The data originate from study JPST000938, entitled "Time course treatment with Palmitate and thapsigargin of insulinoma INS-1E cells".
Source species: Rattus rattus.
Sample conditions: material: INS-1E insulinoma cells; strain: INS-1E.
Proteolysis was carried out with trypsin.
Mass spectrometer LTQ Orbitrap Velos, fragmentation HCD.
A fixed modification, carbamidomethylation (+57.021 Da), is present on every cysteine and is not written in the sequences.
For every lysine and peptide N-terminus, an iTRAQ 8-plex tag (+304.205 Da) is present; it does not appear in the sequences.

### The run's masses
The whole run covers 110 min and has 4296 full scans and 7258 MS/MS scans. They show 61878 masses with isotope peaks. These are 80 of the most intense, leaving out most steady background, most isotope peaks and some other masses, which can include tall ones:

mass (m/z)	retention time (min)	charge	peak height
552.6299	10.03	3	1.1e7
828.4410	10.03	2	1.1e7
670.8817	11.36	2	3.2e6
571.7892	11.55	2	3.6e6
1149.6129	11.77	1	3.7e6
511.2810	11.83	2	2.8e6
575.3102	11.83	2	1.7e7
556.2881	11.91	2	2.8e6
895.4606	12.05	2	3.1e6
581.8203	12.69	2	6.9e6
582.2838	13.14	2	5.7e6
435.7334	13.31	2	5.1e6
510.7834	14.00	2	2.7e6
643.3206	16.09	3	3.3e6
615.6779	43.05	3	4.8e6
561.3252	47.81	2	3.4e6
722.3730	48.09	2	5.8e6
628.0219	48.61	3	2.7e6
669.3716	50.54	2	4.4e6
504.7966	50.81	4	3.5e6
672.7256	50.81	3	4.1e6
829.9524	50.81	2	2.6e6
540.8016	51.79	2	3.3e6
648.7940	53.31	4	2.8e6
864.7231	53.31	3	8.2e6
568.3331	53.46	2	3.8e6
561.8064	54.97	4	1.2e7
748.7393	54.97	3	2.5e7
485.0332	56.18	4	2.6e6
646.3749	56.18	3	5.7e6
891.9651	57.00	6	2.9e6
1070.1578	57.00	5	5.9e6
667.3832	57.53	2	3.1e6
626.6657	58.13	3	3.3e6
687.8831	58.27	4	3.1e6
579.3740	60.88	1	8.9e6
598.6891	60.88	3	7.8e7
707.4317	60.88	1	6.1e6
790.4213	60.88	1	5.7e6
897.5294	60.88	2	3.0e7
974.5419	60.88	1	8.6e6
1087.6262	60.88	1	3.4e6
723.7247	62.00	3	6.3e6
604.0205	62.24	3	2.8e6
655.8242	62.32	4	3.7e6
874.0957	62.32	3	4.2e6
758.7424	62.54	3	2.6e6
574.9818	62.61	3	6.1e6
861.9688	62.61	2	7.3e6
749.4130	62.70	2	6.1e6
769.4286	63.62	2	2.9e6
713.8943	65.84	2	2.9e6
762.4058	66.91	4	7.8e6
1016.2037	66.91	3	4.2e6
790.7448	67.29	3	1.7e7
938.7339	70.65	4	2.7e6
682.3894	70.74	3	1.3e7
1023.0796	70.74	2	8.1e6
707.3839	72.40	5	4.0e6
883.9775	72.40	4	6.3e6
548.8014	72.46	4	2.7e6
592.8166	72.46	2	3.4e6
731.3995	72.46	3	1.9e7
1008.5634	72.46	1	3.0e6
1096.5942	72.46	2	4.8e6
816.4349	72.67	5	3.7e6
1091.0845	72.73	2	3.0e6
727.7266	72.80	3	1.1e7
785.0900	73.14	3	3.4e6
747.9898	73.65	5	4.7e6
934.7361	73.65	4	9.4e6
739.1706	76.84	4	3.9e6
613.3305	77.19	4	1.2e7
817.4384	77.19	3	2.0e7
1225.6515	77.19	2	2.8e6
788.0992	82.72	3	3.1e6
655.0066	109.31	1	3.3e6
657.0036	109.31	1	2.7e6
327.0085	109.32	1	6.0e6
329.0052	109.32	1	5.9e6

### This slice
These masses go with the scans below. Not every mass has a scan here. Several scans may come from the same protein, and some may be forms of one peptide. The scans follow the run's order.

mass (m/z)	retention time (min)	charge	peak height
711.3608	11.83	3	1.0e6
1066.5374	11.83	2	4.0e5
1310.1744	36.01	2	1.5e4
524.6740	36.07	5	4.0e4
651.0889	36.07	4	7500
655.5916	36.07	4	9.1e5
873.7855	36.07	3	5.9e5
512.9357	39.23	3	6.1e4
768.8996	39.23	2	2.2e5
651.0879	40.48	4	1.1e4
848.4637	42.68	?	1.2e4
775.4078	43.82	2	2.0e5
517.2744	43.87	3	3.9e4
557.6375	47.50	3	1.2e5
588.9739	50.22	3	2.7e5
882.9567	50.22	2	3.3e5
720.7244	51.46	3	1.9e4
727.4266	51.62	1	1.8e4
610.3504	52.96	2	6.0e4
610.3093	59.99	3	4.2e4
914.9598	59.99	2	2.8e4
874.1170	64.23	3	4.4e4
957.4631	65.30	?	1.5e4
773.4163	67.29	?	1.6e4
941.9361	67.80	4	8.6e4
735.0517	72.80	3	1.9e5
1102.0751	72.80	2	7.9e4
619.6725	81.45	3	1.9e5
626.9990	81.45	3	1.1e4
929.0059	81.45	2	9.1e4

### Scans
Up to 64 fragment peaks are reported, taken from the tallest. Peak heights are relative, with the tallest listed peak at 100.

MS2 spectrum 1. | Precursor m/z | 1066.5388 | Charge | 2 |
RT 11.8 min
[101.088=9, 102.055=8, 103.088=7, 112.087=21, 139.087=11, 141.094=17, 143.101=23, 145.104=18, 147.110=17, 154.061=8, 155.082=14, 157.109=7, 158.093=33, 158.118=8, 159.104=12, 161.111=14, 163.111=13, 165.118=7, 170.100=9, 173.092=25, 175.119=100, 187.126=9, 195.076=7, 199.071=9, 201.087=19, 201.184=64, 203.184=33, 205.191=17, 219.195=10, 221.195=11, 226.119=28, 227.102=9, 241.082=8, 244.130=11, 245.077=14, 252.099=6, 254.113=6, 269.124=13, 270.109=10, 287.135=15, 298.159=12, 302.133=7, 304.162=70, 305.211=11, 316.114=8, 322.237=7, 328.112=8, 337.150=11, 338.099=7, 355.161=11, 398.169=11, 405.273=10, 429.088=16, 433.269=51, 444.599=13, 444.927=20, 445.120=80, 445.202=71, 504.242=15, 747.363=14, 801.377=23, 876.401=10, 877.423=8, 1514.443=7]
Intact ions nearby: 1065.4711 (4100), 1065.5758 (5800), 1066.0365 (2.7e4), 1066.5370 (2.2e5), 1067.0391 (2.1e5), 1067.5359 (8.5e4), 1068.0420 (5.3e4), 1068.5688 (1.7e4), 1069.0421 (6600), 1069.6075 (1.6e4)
Rank 1: QKEM(ox)DEAATAEER
Assignment confidence: 99%
Other candidates: none
From: Eukaryotic translation initiation factor 4 gamma 1 (Eif4g1, D3ZU13, Rattus norvegicus)
Fragment matches: y1 175.12, y2 304.16, b1 433.27, y1-NH3 158.09, int(AAT-H2O) 226.12, immonium R-NH3 112.09, y2-NH3 287.14, y4 504.24, y7 747.36, int(AAT) 244.13, cleaved tag 305.21, a1 405.27, y8 876.40, int(DEA) 316.11, immonium E 102.06, y1-H2O 157.11, int(TAE) 302.13

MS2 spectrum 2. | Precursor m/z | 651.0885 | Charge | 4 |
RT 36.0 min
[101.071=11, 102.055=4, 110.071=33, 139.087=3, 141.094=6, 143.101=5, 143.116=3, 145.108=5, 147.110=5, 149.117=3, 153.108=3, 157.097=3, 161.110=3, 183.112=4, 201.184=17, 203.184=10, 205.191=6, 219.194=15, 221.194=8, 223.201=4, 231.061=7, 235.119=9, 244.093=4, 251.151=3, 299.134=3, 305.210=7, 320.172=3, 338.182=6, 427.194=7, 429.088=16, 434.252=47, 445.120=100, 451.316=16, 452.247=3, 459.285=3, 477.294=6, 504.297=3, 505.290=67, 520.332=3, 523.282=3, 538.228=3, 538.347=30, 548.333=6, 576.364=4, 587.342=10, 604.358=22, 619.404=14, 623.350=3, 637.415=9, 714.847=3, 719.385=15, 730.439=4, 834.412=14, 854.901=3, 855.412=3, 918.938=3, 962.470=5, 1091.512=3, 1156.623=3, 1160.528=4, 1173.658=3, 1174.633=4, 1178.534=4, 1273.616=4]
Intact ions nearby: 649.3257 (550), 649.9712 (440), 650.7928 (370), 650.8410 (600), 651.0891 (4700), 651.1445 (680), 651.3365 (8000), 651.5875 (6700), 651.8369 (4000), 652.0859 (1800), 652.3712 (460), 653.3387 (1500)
Rank 1: unidentified

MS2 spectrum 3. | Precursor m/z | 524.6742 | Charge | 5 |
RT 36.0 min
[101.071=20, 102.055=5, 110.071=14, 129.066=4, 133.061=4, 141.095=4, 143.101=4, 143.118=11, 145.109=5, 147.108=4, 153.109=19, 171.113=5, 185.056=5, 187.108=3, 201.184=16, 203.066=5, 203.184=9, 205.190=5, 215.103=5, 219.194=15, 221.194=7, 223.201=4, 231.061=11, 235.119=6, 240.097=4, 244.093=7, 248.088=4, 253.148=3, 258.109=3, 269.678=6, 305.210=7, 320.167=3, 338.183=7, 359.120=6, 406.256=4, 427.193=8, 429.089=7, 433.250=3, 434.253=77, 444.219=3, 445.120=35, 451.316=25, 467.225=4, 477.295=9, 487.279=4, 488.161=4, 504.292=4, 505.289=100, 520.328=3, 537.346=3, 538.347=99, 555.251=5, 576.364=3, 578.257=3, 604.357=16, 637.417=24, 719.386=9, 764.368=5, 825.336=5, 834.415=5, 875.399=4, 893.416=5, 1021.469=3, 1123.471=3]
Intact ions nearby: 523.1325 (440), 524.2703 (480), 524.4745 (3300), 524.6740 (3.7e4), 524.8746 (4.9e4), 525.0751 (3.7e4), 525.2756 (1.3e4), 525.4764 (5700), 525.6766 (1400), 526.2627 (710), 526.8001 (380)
Rank 1: EAVDDQESLHPSNQQVSK
Assignment confidence: 99%
Other candidates: none
From: Secretogranin-1 (Chgb, O35314, Rattus norvegicus)
Fragment matches: b2 505.29, y2 538.35, b1 434.25, y1 451.32, y3 637.42, immonium Q 101.07, b3 604.36, immonium H 110.07, int(DD) 231.06, int(AV-CO) 143.12, b4 719.39, a2 477.30, int(PSNQ) 427.19, int(SLH) 338.18, cleaved tag 305.21, int(DQ) 244.09, int(DDQ) 359.12, int(HP) 235.12, y2 2+ 269.68, b5 834.42, immonium E 102.06, int(DD-CO) 203.07, int(PSNQQ) 555.25, int(VD) 215.10, int(AV) 171.11, int(ESLH) 467.23, a1 406.26, int(QE-H2O) 240.10, b2-H2O 487.28, y6 2+ 504.29, int(DDQE) 488.16, int(SLH-H2O) 320.17, int(VS) 187.11, a3 576.36, int(QE) 258.11

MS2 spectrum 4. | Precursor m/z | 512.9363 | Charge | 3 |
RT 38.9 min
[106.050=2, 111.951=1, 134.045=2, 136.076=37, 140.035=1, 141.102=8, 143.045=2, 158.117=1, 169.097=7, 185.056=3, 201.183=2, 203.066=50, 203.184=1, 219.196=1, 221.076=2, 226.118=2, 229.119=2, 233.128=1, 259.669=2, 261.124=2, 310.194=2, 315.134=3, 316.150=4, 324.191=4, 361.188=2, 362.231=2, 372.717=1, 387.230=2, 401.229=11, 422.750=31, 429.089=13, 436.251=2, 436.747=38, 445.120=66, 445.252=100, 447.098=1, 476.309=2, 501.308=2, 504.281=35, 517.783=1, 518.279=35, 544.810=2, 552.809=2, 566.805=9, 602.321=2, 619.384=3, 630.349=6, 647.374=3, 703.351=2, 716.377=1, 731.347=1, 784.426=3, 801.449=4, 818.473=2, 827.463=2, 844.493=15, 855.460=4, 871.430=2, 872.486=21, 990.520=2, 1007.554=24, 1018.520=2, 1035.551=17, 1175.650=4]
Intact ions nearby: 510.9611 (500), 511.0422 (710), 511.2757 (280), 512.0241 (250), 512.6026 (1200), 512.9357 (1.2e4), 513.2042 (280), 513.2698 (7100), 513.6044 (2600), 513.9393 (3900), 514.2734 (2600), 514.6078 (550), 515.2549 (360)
Rank 1: GREPGAYPALDS
Assignment confidence: 99%
Other candidates: none
From: Secretogranin-1 (Chgb, O35314, Rattus norvegicus)
Fragment matches: y2-H2O 203.07, b6 2+ 436.75, immonium Y 136.08, b7 2+ 518.28, a7 1007.55, b6 872.49, b7 1035.55, a6 844.49, b5 2+ 401.23, b8 2+ 566.81, int(PA-CO) 141.10, int(PA) 169.10, b3-NH3 630.35, b5 801.45, b6-NH3 855.46, y3-H2O 316.15, b3 2+ 324.19, b5-NH3 784.43, b3 647.37, a3 619.38, y1 106.05, int(LD) 229.12, b9 2+ 602.32, int(YP) 261.12, b7-NH3 1018.52, y2 221.08, b1 362.23, b2 2+ 259.67, b2-NH3 501.31, int(PGA) 226.12, int(YP-CO) 233.13, b11 2+ 716.38, b4 2+ 372.72

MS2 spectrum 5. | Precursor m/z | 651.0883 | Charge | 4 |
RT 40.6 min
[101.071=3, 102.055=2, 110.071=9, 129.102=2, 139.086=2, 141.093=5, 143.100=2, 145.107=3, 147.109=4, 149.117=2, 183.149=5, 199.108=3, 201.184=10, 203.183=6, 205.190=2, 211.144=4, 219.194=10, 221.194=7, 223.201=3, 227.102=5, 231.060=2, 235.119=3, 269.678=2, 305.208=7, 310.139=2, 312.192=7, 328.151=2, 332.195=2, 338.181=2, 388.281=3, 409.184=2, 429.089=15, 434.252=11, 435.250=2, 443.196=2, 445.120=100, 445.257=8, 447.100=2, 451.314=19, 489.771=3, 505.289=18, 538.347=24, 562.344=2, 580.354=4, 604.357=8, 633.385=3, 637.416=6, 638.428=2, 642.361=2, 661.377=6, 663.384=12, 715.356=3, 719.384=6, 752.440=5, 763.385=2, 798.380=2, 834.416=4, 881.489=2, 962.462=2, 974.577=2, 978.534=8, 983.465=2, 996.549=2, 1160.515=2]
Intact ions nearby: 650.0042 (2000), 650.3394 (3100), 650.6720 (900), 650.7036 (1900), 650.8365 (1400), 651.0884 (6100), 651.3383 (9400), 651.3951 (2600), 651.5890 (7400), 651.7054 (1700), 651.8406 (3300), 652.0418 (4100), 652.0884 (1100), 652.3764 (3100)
Rank 1: EAVDDQESLHPS(-h2o)NQQVSK
Assignment confidence: 35%
Other candidates: EAVDDQES(-h2o)LHPSNQQVSK [30%]; EAVDDQE(-h2o)SLHPSNQQVSK [20%]; none of these [15%]
From: Secretogranin-1 (Chgb, O35314, Rattus norvegicus)
Fragment matches under the best match: y2 538.35, y1 451.31, b2 505.29, b1 434.25, immonium H 110.07, b3 604.36, cleaved tag 305.21, y3 637.42, b4 719.38, b5 834.42, immonium Q 101.07, b6 962.46, b1 13C 435.25, y3 13C 638.43, int(SLH) 338.18, immonium E 102.06, b8-H2O 1160.52, y2 2+ 269.68, int(PS(-h2o)NQ) 409.18

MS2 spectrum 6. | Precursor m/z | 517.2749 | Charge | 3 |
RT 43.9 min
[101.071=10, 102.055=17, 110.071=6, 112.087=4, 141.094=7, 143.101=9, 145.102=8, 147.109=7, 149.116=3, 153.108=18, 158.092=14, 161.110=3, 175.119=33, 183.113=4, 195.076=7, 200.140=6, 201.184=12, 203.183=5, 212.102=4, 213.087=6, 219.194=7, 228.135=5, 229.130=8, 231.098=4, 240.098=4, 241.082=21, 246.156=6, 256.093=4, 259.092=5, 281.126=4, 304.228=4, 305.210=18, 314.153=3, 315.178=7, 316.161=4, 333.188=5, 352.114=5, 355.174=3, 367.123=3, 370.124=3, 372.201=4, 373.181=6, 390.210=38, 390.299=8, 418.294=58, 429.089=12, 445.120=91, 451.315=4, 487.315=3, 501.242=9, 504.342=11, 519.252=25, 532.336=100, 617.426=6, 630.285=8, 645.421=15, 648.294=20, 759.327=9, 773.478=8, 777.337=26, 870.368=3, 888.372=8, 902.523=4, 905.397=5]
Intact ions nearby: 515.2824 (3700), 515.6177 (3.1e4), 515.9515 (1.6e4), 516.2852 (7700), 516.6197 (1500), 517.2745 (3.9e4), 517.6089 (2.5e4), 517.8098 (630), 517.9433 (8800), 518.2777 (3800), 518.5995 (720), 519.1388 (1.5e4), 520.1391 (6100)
Rank 1: LNLQEEEGSAR
Assignment confidence: 99%
Other candidates: none
From: Ankyrin-3 (Ank3, O70511, Rattus norvegicus)
Fragment matches: b2 532.34, b1 418.29, y4 390.21, y1 175.12, y7 777.34, y5 519.25, int(EE-H2O) 241.08, y6 648.29, cleaved tag 305.21, immonium E 102.06, b3 645.42, y1-NH3 158.09, a2 504.34, immonium Q 101.07, y7-H2O 759.33, y5-H2O 501.24, y8-NH3 888.37, a1 390.30, b4 773.48, y6-H2O 630.29, y2-NH3 229.13, y3-H2O 315.18, a3 617.43, y2 246.16, y4-NH3 373.18, int(NL-CO) 200.14, int(EE) 259.09, int(NL) 228.14, y3 333.19, y8 905.40, int(EE-CO) 231.10, y3-NH3 316.16, y4-H2O 372.20, b5 902.52, immonium R-NH3 112.09

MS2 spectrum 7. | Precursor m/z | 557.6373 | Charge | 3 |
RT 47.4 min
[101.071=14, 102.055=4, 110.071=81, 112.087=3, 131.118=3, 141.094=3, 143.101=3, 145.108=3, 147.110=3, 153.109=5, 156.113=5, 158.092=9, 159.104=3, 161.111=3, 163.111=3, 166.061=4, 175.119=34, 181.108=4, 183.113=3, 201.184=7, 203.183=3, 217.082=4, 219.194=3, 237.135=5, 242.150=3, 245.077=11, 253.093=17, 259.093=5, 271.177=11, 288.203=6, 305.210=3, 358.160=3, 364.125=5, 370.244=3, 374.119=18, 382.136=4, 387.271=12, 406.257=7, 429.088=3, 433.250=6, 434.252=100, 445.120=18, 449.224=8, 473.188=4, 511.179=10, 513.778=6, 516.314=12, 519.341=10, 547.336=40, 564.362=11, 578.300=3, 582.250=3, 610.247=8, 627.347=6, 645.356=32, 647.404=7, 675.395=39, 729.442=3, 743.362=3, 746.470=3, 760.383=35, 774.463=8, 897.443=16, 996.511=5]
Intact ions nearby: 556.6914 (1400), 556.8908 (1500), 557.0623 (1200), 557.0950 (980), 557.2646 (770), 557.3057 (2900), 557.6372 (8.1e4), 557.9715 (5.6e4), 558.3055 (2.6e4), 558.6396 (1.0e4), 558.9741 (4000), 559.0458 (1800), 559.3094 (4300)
Rank 1: ELQVHDEEVLR
Assignment confidence: 99%
Other candidates: none
From: FERM domain-containing protein 8 (Frmd8, Q5U2R3, Rattus norvegicus)
Fragment matches: b1 434.25, immonium H 110.07, b2 547.34, b3 675.40, y6 760.38, y1 175.12, y5 645.36, int(DEE) 374.12, int(HD) 253.09, y7 897.44, immonium Q 101.07, y4 516.31, y3 387.27, int(DE) 245.08, y2-NH3 271.18, a2 519.34, int(HDEE) 511.18, y1-NH3 158.09, b4 774.46, y7 2+ 449.22, a3 647.40, a1 406.26, y2 288.20, b6 2+ 513.78, y5-H2O 627.35, int(HDE-H2O) 364.13, int(EE) 259.09, y8 996.51, int(VH) 237.14, int(DEEV) 473.19, int(HDE) 382.14, int(DE-CO) 217.08, immonium E 102.06, immonium R-NH3 112.09, cleaved tag 305.21, int(LQ) 242.15, y6-NH3 743.36, y3-NH3 370.24, b7 2+ 578.30, a4 746.47, int(EEV) 358.16

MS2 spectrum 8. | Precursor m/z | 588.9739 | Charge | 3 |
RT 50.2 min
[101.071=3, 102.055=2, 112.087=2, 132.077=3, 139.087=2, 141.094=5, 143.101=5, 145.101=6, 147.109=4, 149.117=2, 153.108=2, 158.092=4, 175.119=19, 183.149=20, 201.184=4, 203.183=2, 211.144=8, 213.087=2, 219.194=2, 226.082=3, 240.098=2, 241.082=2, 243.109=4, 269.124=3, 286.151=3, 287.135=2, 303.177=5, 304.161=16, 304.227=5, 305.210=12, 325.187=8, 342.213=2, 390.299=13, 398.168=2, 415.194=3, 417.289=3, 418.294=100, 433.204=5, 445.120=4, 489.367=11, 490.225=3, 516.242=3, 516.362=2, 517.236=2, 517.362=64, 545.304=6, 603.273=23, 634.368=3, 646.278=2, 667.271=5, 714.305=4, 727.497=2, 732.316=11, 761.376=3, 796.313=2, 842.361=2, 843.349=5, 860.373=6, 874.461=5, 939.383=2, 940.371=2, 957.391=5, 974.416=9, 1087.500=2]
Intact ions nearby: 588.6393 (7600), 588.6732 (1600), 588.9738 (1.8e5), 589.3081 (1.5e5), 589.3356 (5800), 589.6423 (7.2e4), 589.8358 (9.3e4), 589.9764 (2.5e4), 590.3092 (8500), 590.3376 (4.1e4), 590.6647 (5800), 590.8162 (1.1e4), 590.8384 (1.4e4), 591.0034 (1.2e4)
Rank 1: LVPLNQESM(ox)EER
Assignment confidence: 99%
Other candidates: none
From: Nuclear pore complex protein Nup93 (Nup93, Q66HC5, Rattus norvegicus)
Fragment matches: b1 418.29, b2 517.36, y5-CH4SO 603.27, int(PL-CO) 183.15, y1 175.12, y2 304.16, a1 390.30, cleaved tag 305.21, y6-CH4SO 732.32, a2 489.37, y8-CH4SO 974.42, int(PL) 211.14, int(PLN) 325.19, y7-CH4SO 860.37, y3 433.20, y5 667.27, y1-NH3 158.09, int(NQ) 243.11, y3-H2O 415.19, y4-CH4SO 516.24, immonium Q 101.07, y2-H2O 286.15, b4 727.50, y2-NH3 287.14, y6 796.31, immonium E 102.06, y9-CH4SO 1087.50, immonium R-NH3 112.09

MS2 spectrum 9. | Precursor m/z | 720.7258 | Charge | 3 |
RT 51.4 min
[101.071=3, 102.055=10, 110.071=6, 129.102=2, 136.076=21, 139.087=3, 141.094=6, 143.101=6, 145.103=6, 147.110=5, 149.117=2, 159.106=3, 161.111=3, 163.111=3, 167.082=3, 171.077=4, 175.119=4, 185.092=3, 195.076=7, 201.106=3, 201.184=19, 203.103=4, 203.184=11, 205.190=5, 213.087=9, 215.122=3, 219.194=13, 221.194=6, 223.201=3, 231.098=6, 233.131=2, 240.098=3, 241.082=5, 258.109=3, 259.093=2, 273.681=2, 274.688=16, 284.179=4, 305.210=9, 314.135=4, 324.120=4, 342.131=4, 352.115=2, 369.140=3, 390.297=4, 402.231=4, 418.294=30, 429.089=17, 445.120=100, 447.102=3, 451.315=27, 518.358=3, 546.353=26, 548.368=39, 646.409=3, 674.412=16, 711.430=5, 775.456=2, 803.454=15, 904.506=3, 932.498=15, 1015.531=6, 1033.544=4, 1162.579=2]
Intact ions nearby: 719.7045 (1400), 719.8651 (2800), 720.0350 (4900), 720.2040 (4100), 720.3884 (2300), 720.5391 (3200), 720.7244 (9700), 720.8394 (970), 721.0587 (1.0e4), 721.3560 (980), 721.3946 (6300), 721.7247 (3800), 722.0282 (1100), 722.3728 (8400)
Rank 1: LQQEETETSVYPK
Assignment confidence: 99%
Other candidates: none
From: Death-inducer obliterator 1 (Dido1, A0A8I5ZXE0, Rattus norvegicus)
Fragment matches: y2 548.37, b1 418.29, y1 451.32, b2 546.35, immonium Y 136.08, y2 2+ 274.69, b3 674.41, b4 803.45, b5 932.50, immonium E 102.06, int(ET-H2O) 213.09, cleaved tag 305.21, b6-H2O 1015.53, int(ET) 231.10, int(EE-H2O) 241.08, y3 711.43, a1 390.30, b6 1033.54, int(ET-CO) 203.10, int(QE-H2O) 240.10, a2 518.36, int(QE) 258.11, a5 904.51, a3 646.41, immonium Q 101.07, b7 1162.58, a4 775.46, int(EE) 259.09

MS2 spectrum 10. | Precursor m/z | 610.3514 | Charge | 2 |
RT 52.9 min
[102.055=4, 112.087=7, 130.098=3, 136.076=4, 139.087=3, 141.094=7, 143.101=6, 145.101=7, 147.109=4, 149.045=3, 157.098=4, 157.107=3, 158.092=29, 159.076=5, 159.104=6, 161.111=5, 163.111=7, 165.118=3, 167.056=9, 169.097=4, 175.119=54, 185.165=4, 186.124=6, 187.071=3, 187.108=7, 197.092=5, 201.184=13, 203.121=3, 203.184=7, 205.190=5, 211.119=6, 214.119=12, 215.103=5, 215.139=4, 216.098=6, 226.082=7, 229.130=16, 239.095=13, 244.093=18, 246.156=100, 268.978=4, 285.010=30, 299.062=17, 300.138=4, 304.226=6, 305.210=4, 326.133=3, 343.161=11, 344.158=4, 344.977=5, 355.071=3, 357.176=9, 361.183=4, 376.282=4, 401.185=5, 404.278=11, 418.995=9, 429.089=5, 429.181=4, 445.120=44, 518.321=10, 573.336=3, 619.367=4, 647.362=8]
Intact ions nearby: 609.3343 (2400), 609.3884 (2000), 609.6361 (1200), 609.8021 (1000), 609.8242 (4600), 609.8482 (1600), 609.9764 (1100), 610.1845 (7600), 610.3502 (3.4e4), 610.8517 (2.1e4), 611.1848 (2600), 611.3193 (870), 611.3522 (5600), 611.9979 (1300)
Rank 1: VNELVDAR
Assignment confidence: 99%
Other candidates: none
From: E3 ubiquitin-protein ligase UHRF (Uhrf2, A6I0X9, Rattus norvegicus)
Fragment matches: y2 246.16, y1 175.12, y1-NH3 158.09, int(NE) 244.09, y2-NH3 229.13, b1 404.28, b2 518.32, int(NEL) 357.18, b3 647.36, int(VD-CO) 187.11, immonium R-NH3 112.09, int(NE-H2O) 226.08, int(NE-CO) 216.10, int(DA-CO) 159.08, int(VD) 215.10, immonium E 102.06, y3-NH3 344.16, a3 619.37, y3 361.18, cleaved tag 305.21, a1 376.28, int(DA) 187.07, y1-H2O 157.11, y5 573.34

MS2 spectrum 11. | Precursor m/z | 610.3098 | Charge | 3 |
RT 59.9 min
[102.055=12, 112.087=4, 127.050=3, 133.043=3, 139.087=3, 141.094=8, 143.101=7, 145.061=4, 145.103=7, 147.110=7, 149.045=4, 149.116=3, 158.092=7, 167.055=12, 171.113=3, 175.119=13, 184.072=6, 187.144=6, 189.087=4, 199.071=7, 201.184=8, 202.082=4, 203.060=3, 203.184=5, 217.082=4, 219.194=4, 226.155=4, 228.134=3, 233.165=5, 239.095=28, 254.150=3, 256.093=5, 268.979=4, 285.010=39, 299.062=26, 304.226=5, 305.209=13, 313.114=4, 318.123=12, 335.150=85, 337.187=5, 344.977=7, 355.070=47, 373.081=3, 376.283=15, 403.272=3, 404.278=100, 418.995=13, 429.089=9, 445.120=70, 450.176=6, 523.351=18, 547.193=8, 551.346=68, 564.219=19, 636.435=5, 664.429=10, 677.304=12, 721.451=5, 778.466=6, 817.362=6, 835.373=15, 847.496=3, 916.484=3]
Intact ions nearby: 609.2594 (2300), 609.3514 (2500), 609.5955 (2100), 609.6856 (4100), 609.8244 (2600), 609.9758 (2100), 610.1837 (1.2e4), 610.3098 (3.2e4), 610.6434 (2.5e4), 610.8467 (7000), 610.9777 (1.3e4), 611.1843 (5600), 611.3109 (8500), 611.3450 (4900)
Rank 1: VFLGGSEGTLNDCR
Assignment confidence: 99%
Other candidates: none
From: E3 ubiquitin-protein ligase UHRF (Uhrf2, A6I0X9, Rattus norvegicus)
Fragment matches: b1 404.28, y2 335.15, b2 551.35, y4 564.22, a2 523.35, y7 835.37, a1 376.28, y1 175.12, cleaved tag 305.21, y5 677.30, y2-NH3 318.12, immonium E 102.06, b3 664.43, y4-NH3 547.19, y1-NH3 158.09, y7-H2O 817.36, y3 450.18, int(GGS-H2O) 184.07, b4 721.45, a3 636.44, int(GGS) 202.08, y3-NH3 2+ 217.08, int(GS) 145.06, immonium R-NH3 112.09, int(LG) 171.11, immonium C(cam) 133.04, int(LN) 228.13, b6-H2O 847.50, int(GS-H2O) 127.05

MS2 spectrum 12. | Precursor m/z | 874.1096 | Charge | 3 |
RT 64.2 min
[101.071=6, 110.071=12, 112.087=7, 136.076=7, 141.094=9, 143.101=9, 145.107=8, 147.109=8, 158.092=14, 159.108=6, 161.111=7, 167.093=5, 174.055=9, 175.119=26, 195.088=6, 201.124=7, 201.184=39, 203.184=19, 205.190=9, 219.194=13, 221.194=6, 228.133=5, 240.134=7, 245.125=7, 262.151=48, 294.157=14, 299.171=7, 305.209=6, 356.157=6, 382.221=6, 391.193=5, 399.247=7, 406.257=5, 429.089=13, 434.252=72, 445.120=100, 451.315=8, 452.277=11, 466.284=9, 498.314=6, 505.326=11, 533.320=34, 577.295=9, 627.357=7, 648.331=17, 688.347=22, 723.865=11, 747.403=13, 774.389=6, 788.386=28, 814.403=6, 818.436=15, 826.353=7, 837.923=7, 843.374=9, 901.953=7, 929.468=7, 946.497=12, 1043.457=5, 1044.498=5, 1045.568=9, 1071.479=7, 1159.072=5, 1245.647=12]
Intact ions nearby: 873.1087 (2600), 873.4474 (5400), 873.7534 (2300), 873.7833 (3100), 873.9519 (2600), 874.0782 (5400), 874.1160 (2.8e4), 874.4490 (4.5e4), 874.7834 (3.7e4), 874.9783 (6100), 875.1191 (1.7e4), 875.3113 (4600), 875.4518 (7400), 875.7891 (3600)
Rank 1: EVPGRAW(diox)QDAEVQAVASVESR
Assignment confidence: 85%
Other candidates: none of these [15%]
From: GPRIN family member 3 (Gprin3, A0ABK0LZG4, Rattus norvegicus)
Fragment matches: b1 434.25, y2 262.15, b2 533.32, b11 2+ 788.39, y1 175.12, b9 2+ 688.35, y6 648.33, y8 818.44, y1-NH3 158.09, y7 747.40, y12 1245.65, y9 946.50, a2 505.33, b10 2+ 723.87, y10 1045.57, y5 577.30, y9-NH3 929.47, y2-NH3 245.13, b12 2+ 837.92, b13 2+ 901.95, immonium R-NH3 112.09, int(VQA) 299.17, cleaved tag 305.21, int(PGRA) 382.22, immonium Q 101.07, a1 406.26, y19 2+ 1044.50, y3 391.19, int(VQ) 228.13

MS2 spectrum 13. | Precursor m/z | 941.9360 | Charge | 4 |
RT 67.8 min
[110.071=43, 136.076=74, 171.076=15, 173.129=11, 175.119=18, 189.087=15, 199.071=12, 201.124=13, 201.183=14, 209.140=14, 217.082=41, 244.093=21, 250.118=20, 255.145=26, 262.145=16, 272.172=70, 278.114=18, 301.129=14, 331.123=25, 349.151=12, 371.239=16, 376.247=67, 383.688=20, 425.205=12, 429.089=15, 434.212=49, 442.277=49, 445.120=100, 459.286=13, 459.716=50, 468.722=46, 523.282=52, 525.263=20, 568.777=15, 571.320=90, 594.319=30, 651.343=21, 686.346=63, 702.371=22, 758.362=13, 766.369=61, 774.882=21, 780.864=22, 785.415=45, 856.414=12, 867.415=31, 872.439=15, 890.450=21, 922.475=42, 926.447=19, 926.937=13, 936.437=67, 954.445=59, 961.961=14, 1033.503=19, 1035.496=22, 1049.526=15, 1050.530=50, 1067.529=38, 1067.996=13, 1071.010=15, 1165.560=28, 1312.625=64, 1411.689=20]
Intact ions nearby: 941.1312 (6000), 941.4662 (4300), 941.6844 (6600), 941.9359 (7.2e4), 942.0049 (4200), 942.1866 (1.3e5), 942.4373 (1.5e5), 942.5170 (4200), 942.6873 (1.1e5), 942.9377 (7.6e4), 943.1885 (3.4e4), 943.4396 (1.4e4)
Rank 1: AM(ox)AGDTSLSENYAFAGM(ox)YHVFDQHVDEAVPR
Assignment confidence: 99%
Other candidates: none
From: WD repeat domain 13 (Wdr13, G3V6Q3, Rattus norvegicus)
Fragment matches: y5 571.32, immonium Y 136.08, y2 272.17, b7-H2O 936.44, b1 376.25, y11 1312.63, y6 686.35, b5 766.37, b7 954.45, b2 523.28, y9 1050.53, y4 442.28, y7 785.42, immonium H 110.07, y8 922.48, int(DT) 217.08, b8 1067.53, b6 867.42, b3 594.32, y10 1165.56, y2-NH3 255.15, int(SEN) 331.12, b5-CH4SO 702.37, b7-CH4SO 890.45, b4 651.34, int(EN) 244.09, y13 2+ 774.88, y12 1411.69, int(NY-CO) 250.12, a7 926.45, y9-NH3 1033.50, y1 175.12, int(NY) 278.11, y3 371.24, b8-H2O 1049.53, int(TS-H2O) 171.08, int(TS) 189.09, int(YH) 301.13, int(SL) 201.12, b2-CH4SO 459.29, int(NYA) 349.15, y14 2+ 856.41, int(DT-H2O) 199.07, int(SL-CO) 173.13

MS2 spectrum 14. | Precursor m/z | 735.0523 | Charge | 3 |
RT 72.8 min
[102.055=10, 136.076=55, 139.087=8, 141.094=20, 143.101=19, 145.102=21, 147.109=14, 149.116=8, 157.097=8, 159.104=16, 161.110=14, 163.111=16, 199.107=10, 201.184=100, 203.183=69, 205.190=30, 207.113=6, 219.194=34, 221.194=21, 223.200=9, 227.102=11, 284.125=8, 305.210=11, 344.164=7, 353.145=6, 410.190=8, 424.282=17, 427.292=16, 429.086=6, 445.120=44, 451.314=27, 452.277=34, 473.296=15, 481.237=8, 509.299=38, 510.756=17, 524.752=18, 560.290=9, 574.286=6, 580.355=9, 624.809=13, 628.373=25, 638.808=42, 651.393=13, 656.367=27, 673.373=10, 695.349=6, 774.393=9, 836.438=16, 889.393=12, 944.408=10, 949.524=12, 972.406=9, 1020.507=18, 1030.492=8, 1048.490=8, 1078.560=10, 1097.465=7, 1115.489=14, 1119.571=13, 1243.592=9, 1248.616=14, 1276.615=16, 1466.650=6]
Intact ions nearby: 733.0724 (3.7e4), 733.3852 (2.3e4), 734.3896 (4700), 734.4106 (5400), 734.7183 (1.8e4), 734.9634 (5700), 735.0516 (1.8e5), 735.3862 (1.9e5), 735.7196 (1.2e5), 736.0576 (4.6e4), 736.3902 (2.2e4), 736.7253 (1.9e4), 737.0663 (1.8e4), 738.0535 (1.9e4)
Rank 1: FGFPEGSVELYAEK and a sodium ion in place of a proton (+21.982 Da), position not fixed by the fragments
Assignment confidence: 90%
Other candidates: none
From: Small ribosomal subunit protein uS3 (Rps3, P62909, Rattus norvegicus)
Fragment matches: immonium Y 136.08, b2 509.30, b1 452.28, y1 451.31, b3 656.37, a3 628.37, a7 1020.51, a1 424.28, b9 1276.62, a9 1248.62, y3 651.39, cleaved tag 305.21, immonium E 102.06, y2 580.36, y11 2+ 774.39, b7 1048.49, b7-H2O 1030.49

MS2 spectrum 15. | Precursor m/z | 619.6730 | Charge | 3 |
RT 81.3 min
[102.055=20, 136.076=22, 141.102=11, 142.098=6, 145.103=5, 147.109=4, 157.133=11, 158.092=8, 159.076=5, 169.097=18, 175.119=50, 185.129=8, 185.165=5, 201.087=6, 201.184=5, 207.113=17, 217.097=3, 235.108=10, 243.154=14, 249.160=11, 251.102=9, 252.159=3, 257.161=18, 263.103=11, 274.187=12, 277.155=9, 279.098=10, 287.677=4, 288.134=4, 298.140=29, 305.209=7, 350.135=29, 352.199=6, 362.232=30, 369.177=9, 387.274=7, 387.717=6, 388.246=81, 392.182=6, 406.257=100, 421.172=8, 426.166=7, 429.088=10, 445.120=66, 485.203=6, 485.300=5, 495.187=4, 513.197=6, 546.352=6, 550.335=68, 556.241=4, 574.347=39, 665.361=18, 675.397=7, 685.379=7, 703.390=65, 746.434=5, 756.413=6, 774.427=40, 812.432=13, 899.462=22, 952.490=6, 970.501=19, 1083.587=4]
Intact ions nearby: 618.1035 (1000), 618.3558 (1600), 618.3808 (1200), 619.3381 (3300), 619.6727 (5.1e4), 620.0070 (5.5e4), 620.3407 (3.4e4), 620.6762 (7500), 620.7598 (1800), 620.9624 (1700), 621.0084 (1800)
Rank 1: TPAEALASFDYIVR
Assignment confidence: 99%
Other candidates: none
From: Prostaglandin E synthase 2 (Ptges2, D4AE56, Rattus norvegicus)
Fragment matches: b1 406.26, y4 550.34, b4 703.39, y1 175.12, b5 774.43, b3 574.35, int(PAE) 298.14, int(SFD) 350.14, y7 899.46, immonium Y 136.08, immonium E 102.06, y8 970.50, int(PA) 169.10, y2-NH3 257.16, y5 665.36, int(SF-CO) 207.11, y6 812.43, y2 274.19, int(YI-CO) 249.16, int(PA-CO) 141.10, int(AL-CO) 157.13, int(FD) 263.10, int(SF) 235.11, int(DY) 279.10, int(DY-CO) 251.10, int(YI) 277.16, int(PAEA) 369.18, int(AL) 185.13, y1-NH3 158.09, int(ASFD) 421.17, int(FDY) 426.17, b4-H2O 685.38, cleaved tag 305.21, y3 387.27, a4 675.40, a3 546.35, y8-H2O 952.49, int(AE) 201.09, b5-H2O 756.41, int(DYI) 392.18, int(SFDY) 513.20, int(AS) 159.08, a5 746.43, b2-H2O 485.30, y9 1083.59, int(SF-H2O) 217.10

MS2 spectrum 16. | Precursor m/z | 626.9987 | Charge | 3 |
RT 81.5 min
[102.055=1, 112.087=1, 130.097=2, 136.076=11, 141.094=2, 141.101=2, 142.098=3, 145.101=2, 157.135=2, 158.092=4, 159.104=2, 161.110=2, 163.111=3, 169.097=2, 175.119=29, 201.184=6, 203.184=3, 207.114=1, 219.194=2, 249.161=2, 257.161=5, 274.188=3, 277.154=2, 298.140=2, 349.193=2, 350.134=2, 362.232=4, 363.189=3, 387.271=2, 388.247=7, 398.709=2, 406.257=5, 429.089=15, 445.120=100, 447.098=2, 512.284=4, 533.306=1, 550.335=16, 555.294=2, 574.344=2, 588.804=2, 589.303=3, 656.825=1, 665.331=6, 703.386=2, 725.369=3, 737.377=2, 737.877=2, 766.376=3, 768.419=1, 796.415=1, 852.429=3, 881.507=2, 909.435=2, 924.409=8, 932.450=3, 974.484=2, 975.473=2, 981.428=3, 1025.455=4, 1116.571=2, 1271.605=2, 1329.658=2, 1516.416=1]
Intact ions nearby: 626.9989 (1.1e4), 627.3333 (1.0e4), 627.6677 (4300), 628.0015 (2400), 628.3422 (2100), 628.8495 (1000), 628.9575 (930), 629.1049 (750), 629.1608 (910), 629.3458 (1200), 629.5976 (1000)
Relative to scan 15, the neutral mass is about 21.98 Da heavier. Recurring here: scan 15's b1, b3, y1, y2, y3 and y4. Moved by the same mass: that scan's b4 to 725.37, b5 to 796.42.
Rank 1: TPAEALASFDYIVR, carrying a sodium ion in place of a proton (+21.982 Da) at an undetermined site
Assignment confidence: 90%
Other candidates: none
From: Prostaglandin E synthase 2 (Ptges2, D4AE56, Rattus norvegicus)
Fragment matches: y1 175.12, y4 550.34, immonium Y 136.08, b1 406.26, y2-NH3 257.16, y1-NH3 158.09, b4 725.37, y2 274.19, y13 2+ 13C 737.88, y13 2+ 737.38, b10 1329.66, int(SFD) 350.13, y3 387.27, b3 574.34, immonium R-NH3 112.09, a5 768.42, y4-NH3 533.31, b5 796.42

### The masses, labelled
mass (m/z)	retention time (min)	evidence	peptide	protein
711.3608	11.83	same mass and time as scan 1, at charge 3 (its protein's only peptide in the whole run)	QKEM(ox)DEAATAEER	Eif4g1 (rests on one peptide)
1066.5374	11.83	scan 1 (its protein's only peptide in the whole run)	QKEM(ox)DEAATAEER	Eif4g1 (rests on one peptide)
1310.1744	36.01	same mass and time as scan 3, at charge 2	EAVDDQESLHPSNQQVSK	Chgb
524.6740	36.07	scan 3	EAVDDQESLHPSNQQVSK	Chgb
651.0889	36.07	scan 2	unassigned	-
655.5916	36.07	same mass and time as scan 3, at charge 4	EAVDDQESLHPSNQQVSK	Chgb
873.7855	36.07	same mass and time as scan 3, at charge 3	EAVDDQESLHPSNQQVSK	Chgb
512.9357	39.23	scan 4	GREPGAYPALDS	Chgb
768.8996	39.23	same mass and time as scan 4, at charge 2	GREPGAYPALDS	Chgb
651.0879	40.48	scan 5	EAVDDQESLHPS(-h2o)NQQVSK (site uncertain)	Chgb
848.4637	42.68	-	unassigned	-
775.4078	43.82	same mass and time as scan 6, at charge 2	LNLQEEEGSAR	Ank3
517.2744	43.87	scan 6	LNLQEEEGSAR	Ank3
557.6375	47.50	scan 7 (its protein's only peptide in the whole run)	ELQVHDEEVLR	Frmd8 (rests on one peptide)
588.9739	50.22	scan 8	LVPLNQESM(ox)EER	Nup93
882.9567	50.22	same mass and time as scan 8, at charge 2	LVPLNQESM(ox)EER	Nup93
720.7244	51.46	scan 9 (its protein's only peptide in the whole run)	LQQEETETSVYPK	Dido1 (rests on one peptide)
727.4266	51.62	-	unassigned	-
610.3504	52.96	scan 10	VNELVDAR	Uhrf2
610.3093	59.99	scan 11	VFLGGSEGTLNDCR	Uhrf2
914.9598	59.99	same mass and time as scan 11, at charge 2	VFLGGSEGTLNDCR	Uhrf2
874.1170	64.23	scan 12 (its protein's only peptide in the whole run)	EVPGRAW(diox)QDAEVQAVASVESR	Gprin3 (rests on one peptide)
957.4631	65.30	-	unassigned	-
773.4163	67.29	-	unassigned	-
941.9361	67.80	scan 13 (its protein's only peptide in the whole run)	AM(ox)AGDTSLSENYAFAGM(ox)YHVFDQHVDEAVPR	Wdr13 (rests on one peptide)
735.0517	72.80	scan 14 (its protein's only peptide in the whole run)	FGFPEGSVELYAEK + a sodium ion in place of a proton (+21.982 Da) (site open)	Rps3 (rests on one peptide)
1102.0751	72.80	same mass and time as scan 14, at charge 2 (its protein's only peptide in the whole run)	FGFPEGSVELYAEK and a sodium ion in place of a proton (+21.982 Da), position not fixed by the fragments	Rps3 (rests on one peptide)
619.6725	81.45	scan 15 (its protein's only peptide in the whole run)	TPAEALASFDYIVR	Ptges2 (rests on one peptide)
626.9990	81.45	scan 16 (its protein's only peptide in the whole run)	TPAEALASFDYIVR with a sodium ion in place of a proton (+21.982 Da); the site is not settled	Ptges2 (rests on one peptide)
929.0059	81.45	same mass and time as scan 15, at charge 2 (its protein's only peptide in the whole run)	TPAEALASFDYIVR	Ptges2 (rests on one peptide)

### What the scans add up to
- Scans 3, 4 and 5: 2 peptides of Secretogranin-1 (Chgb, O35314, Rattus norvegicus). These scans cover residues 131-148 and 418-429 of its 675 residues.
- Scans 10 and 11: 2 peptides of E3 ubiquitin-protein ligase UHRF (Uhrf2, A6I0X9, Rattus norvegicus). These scans cover residues 130-137 and 286-299 of its 803 residues.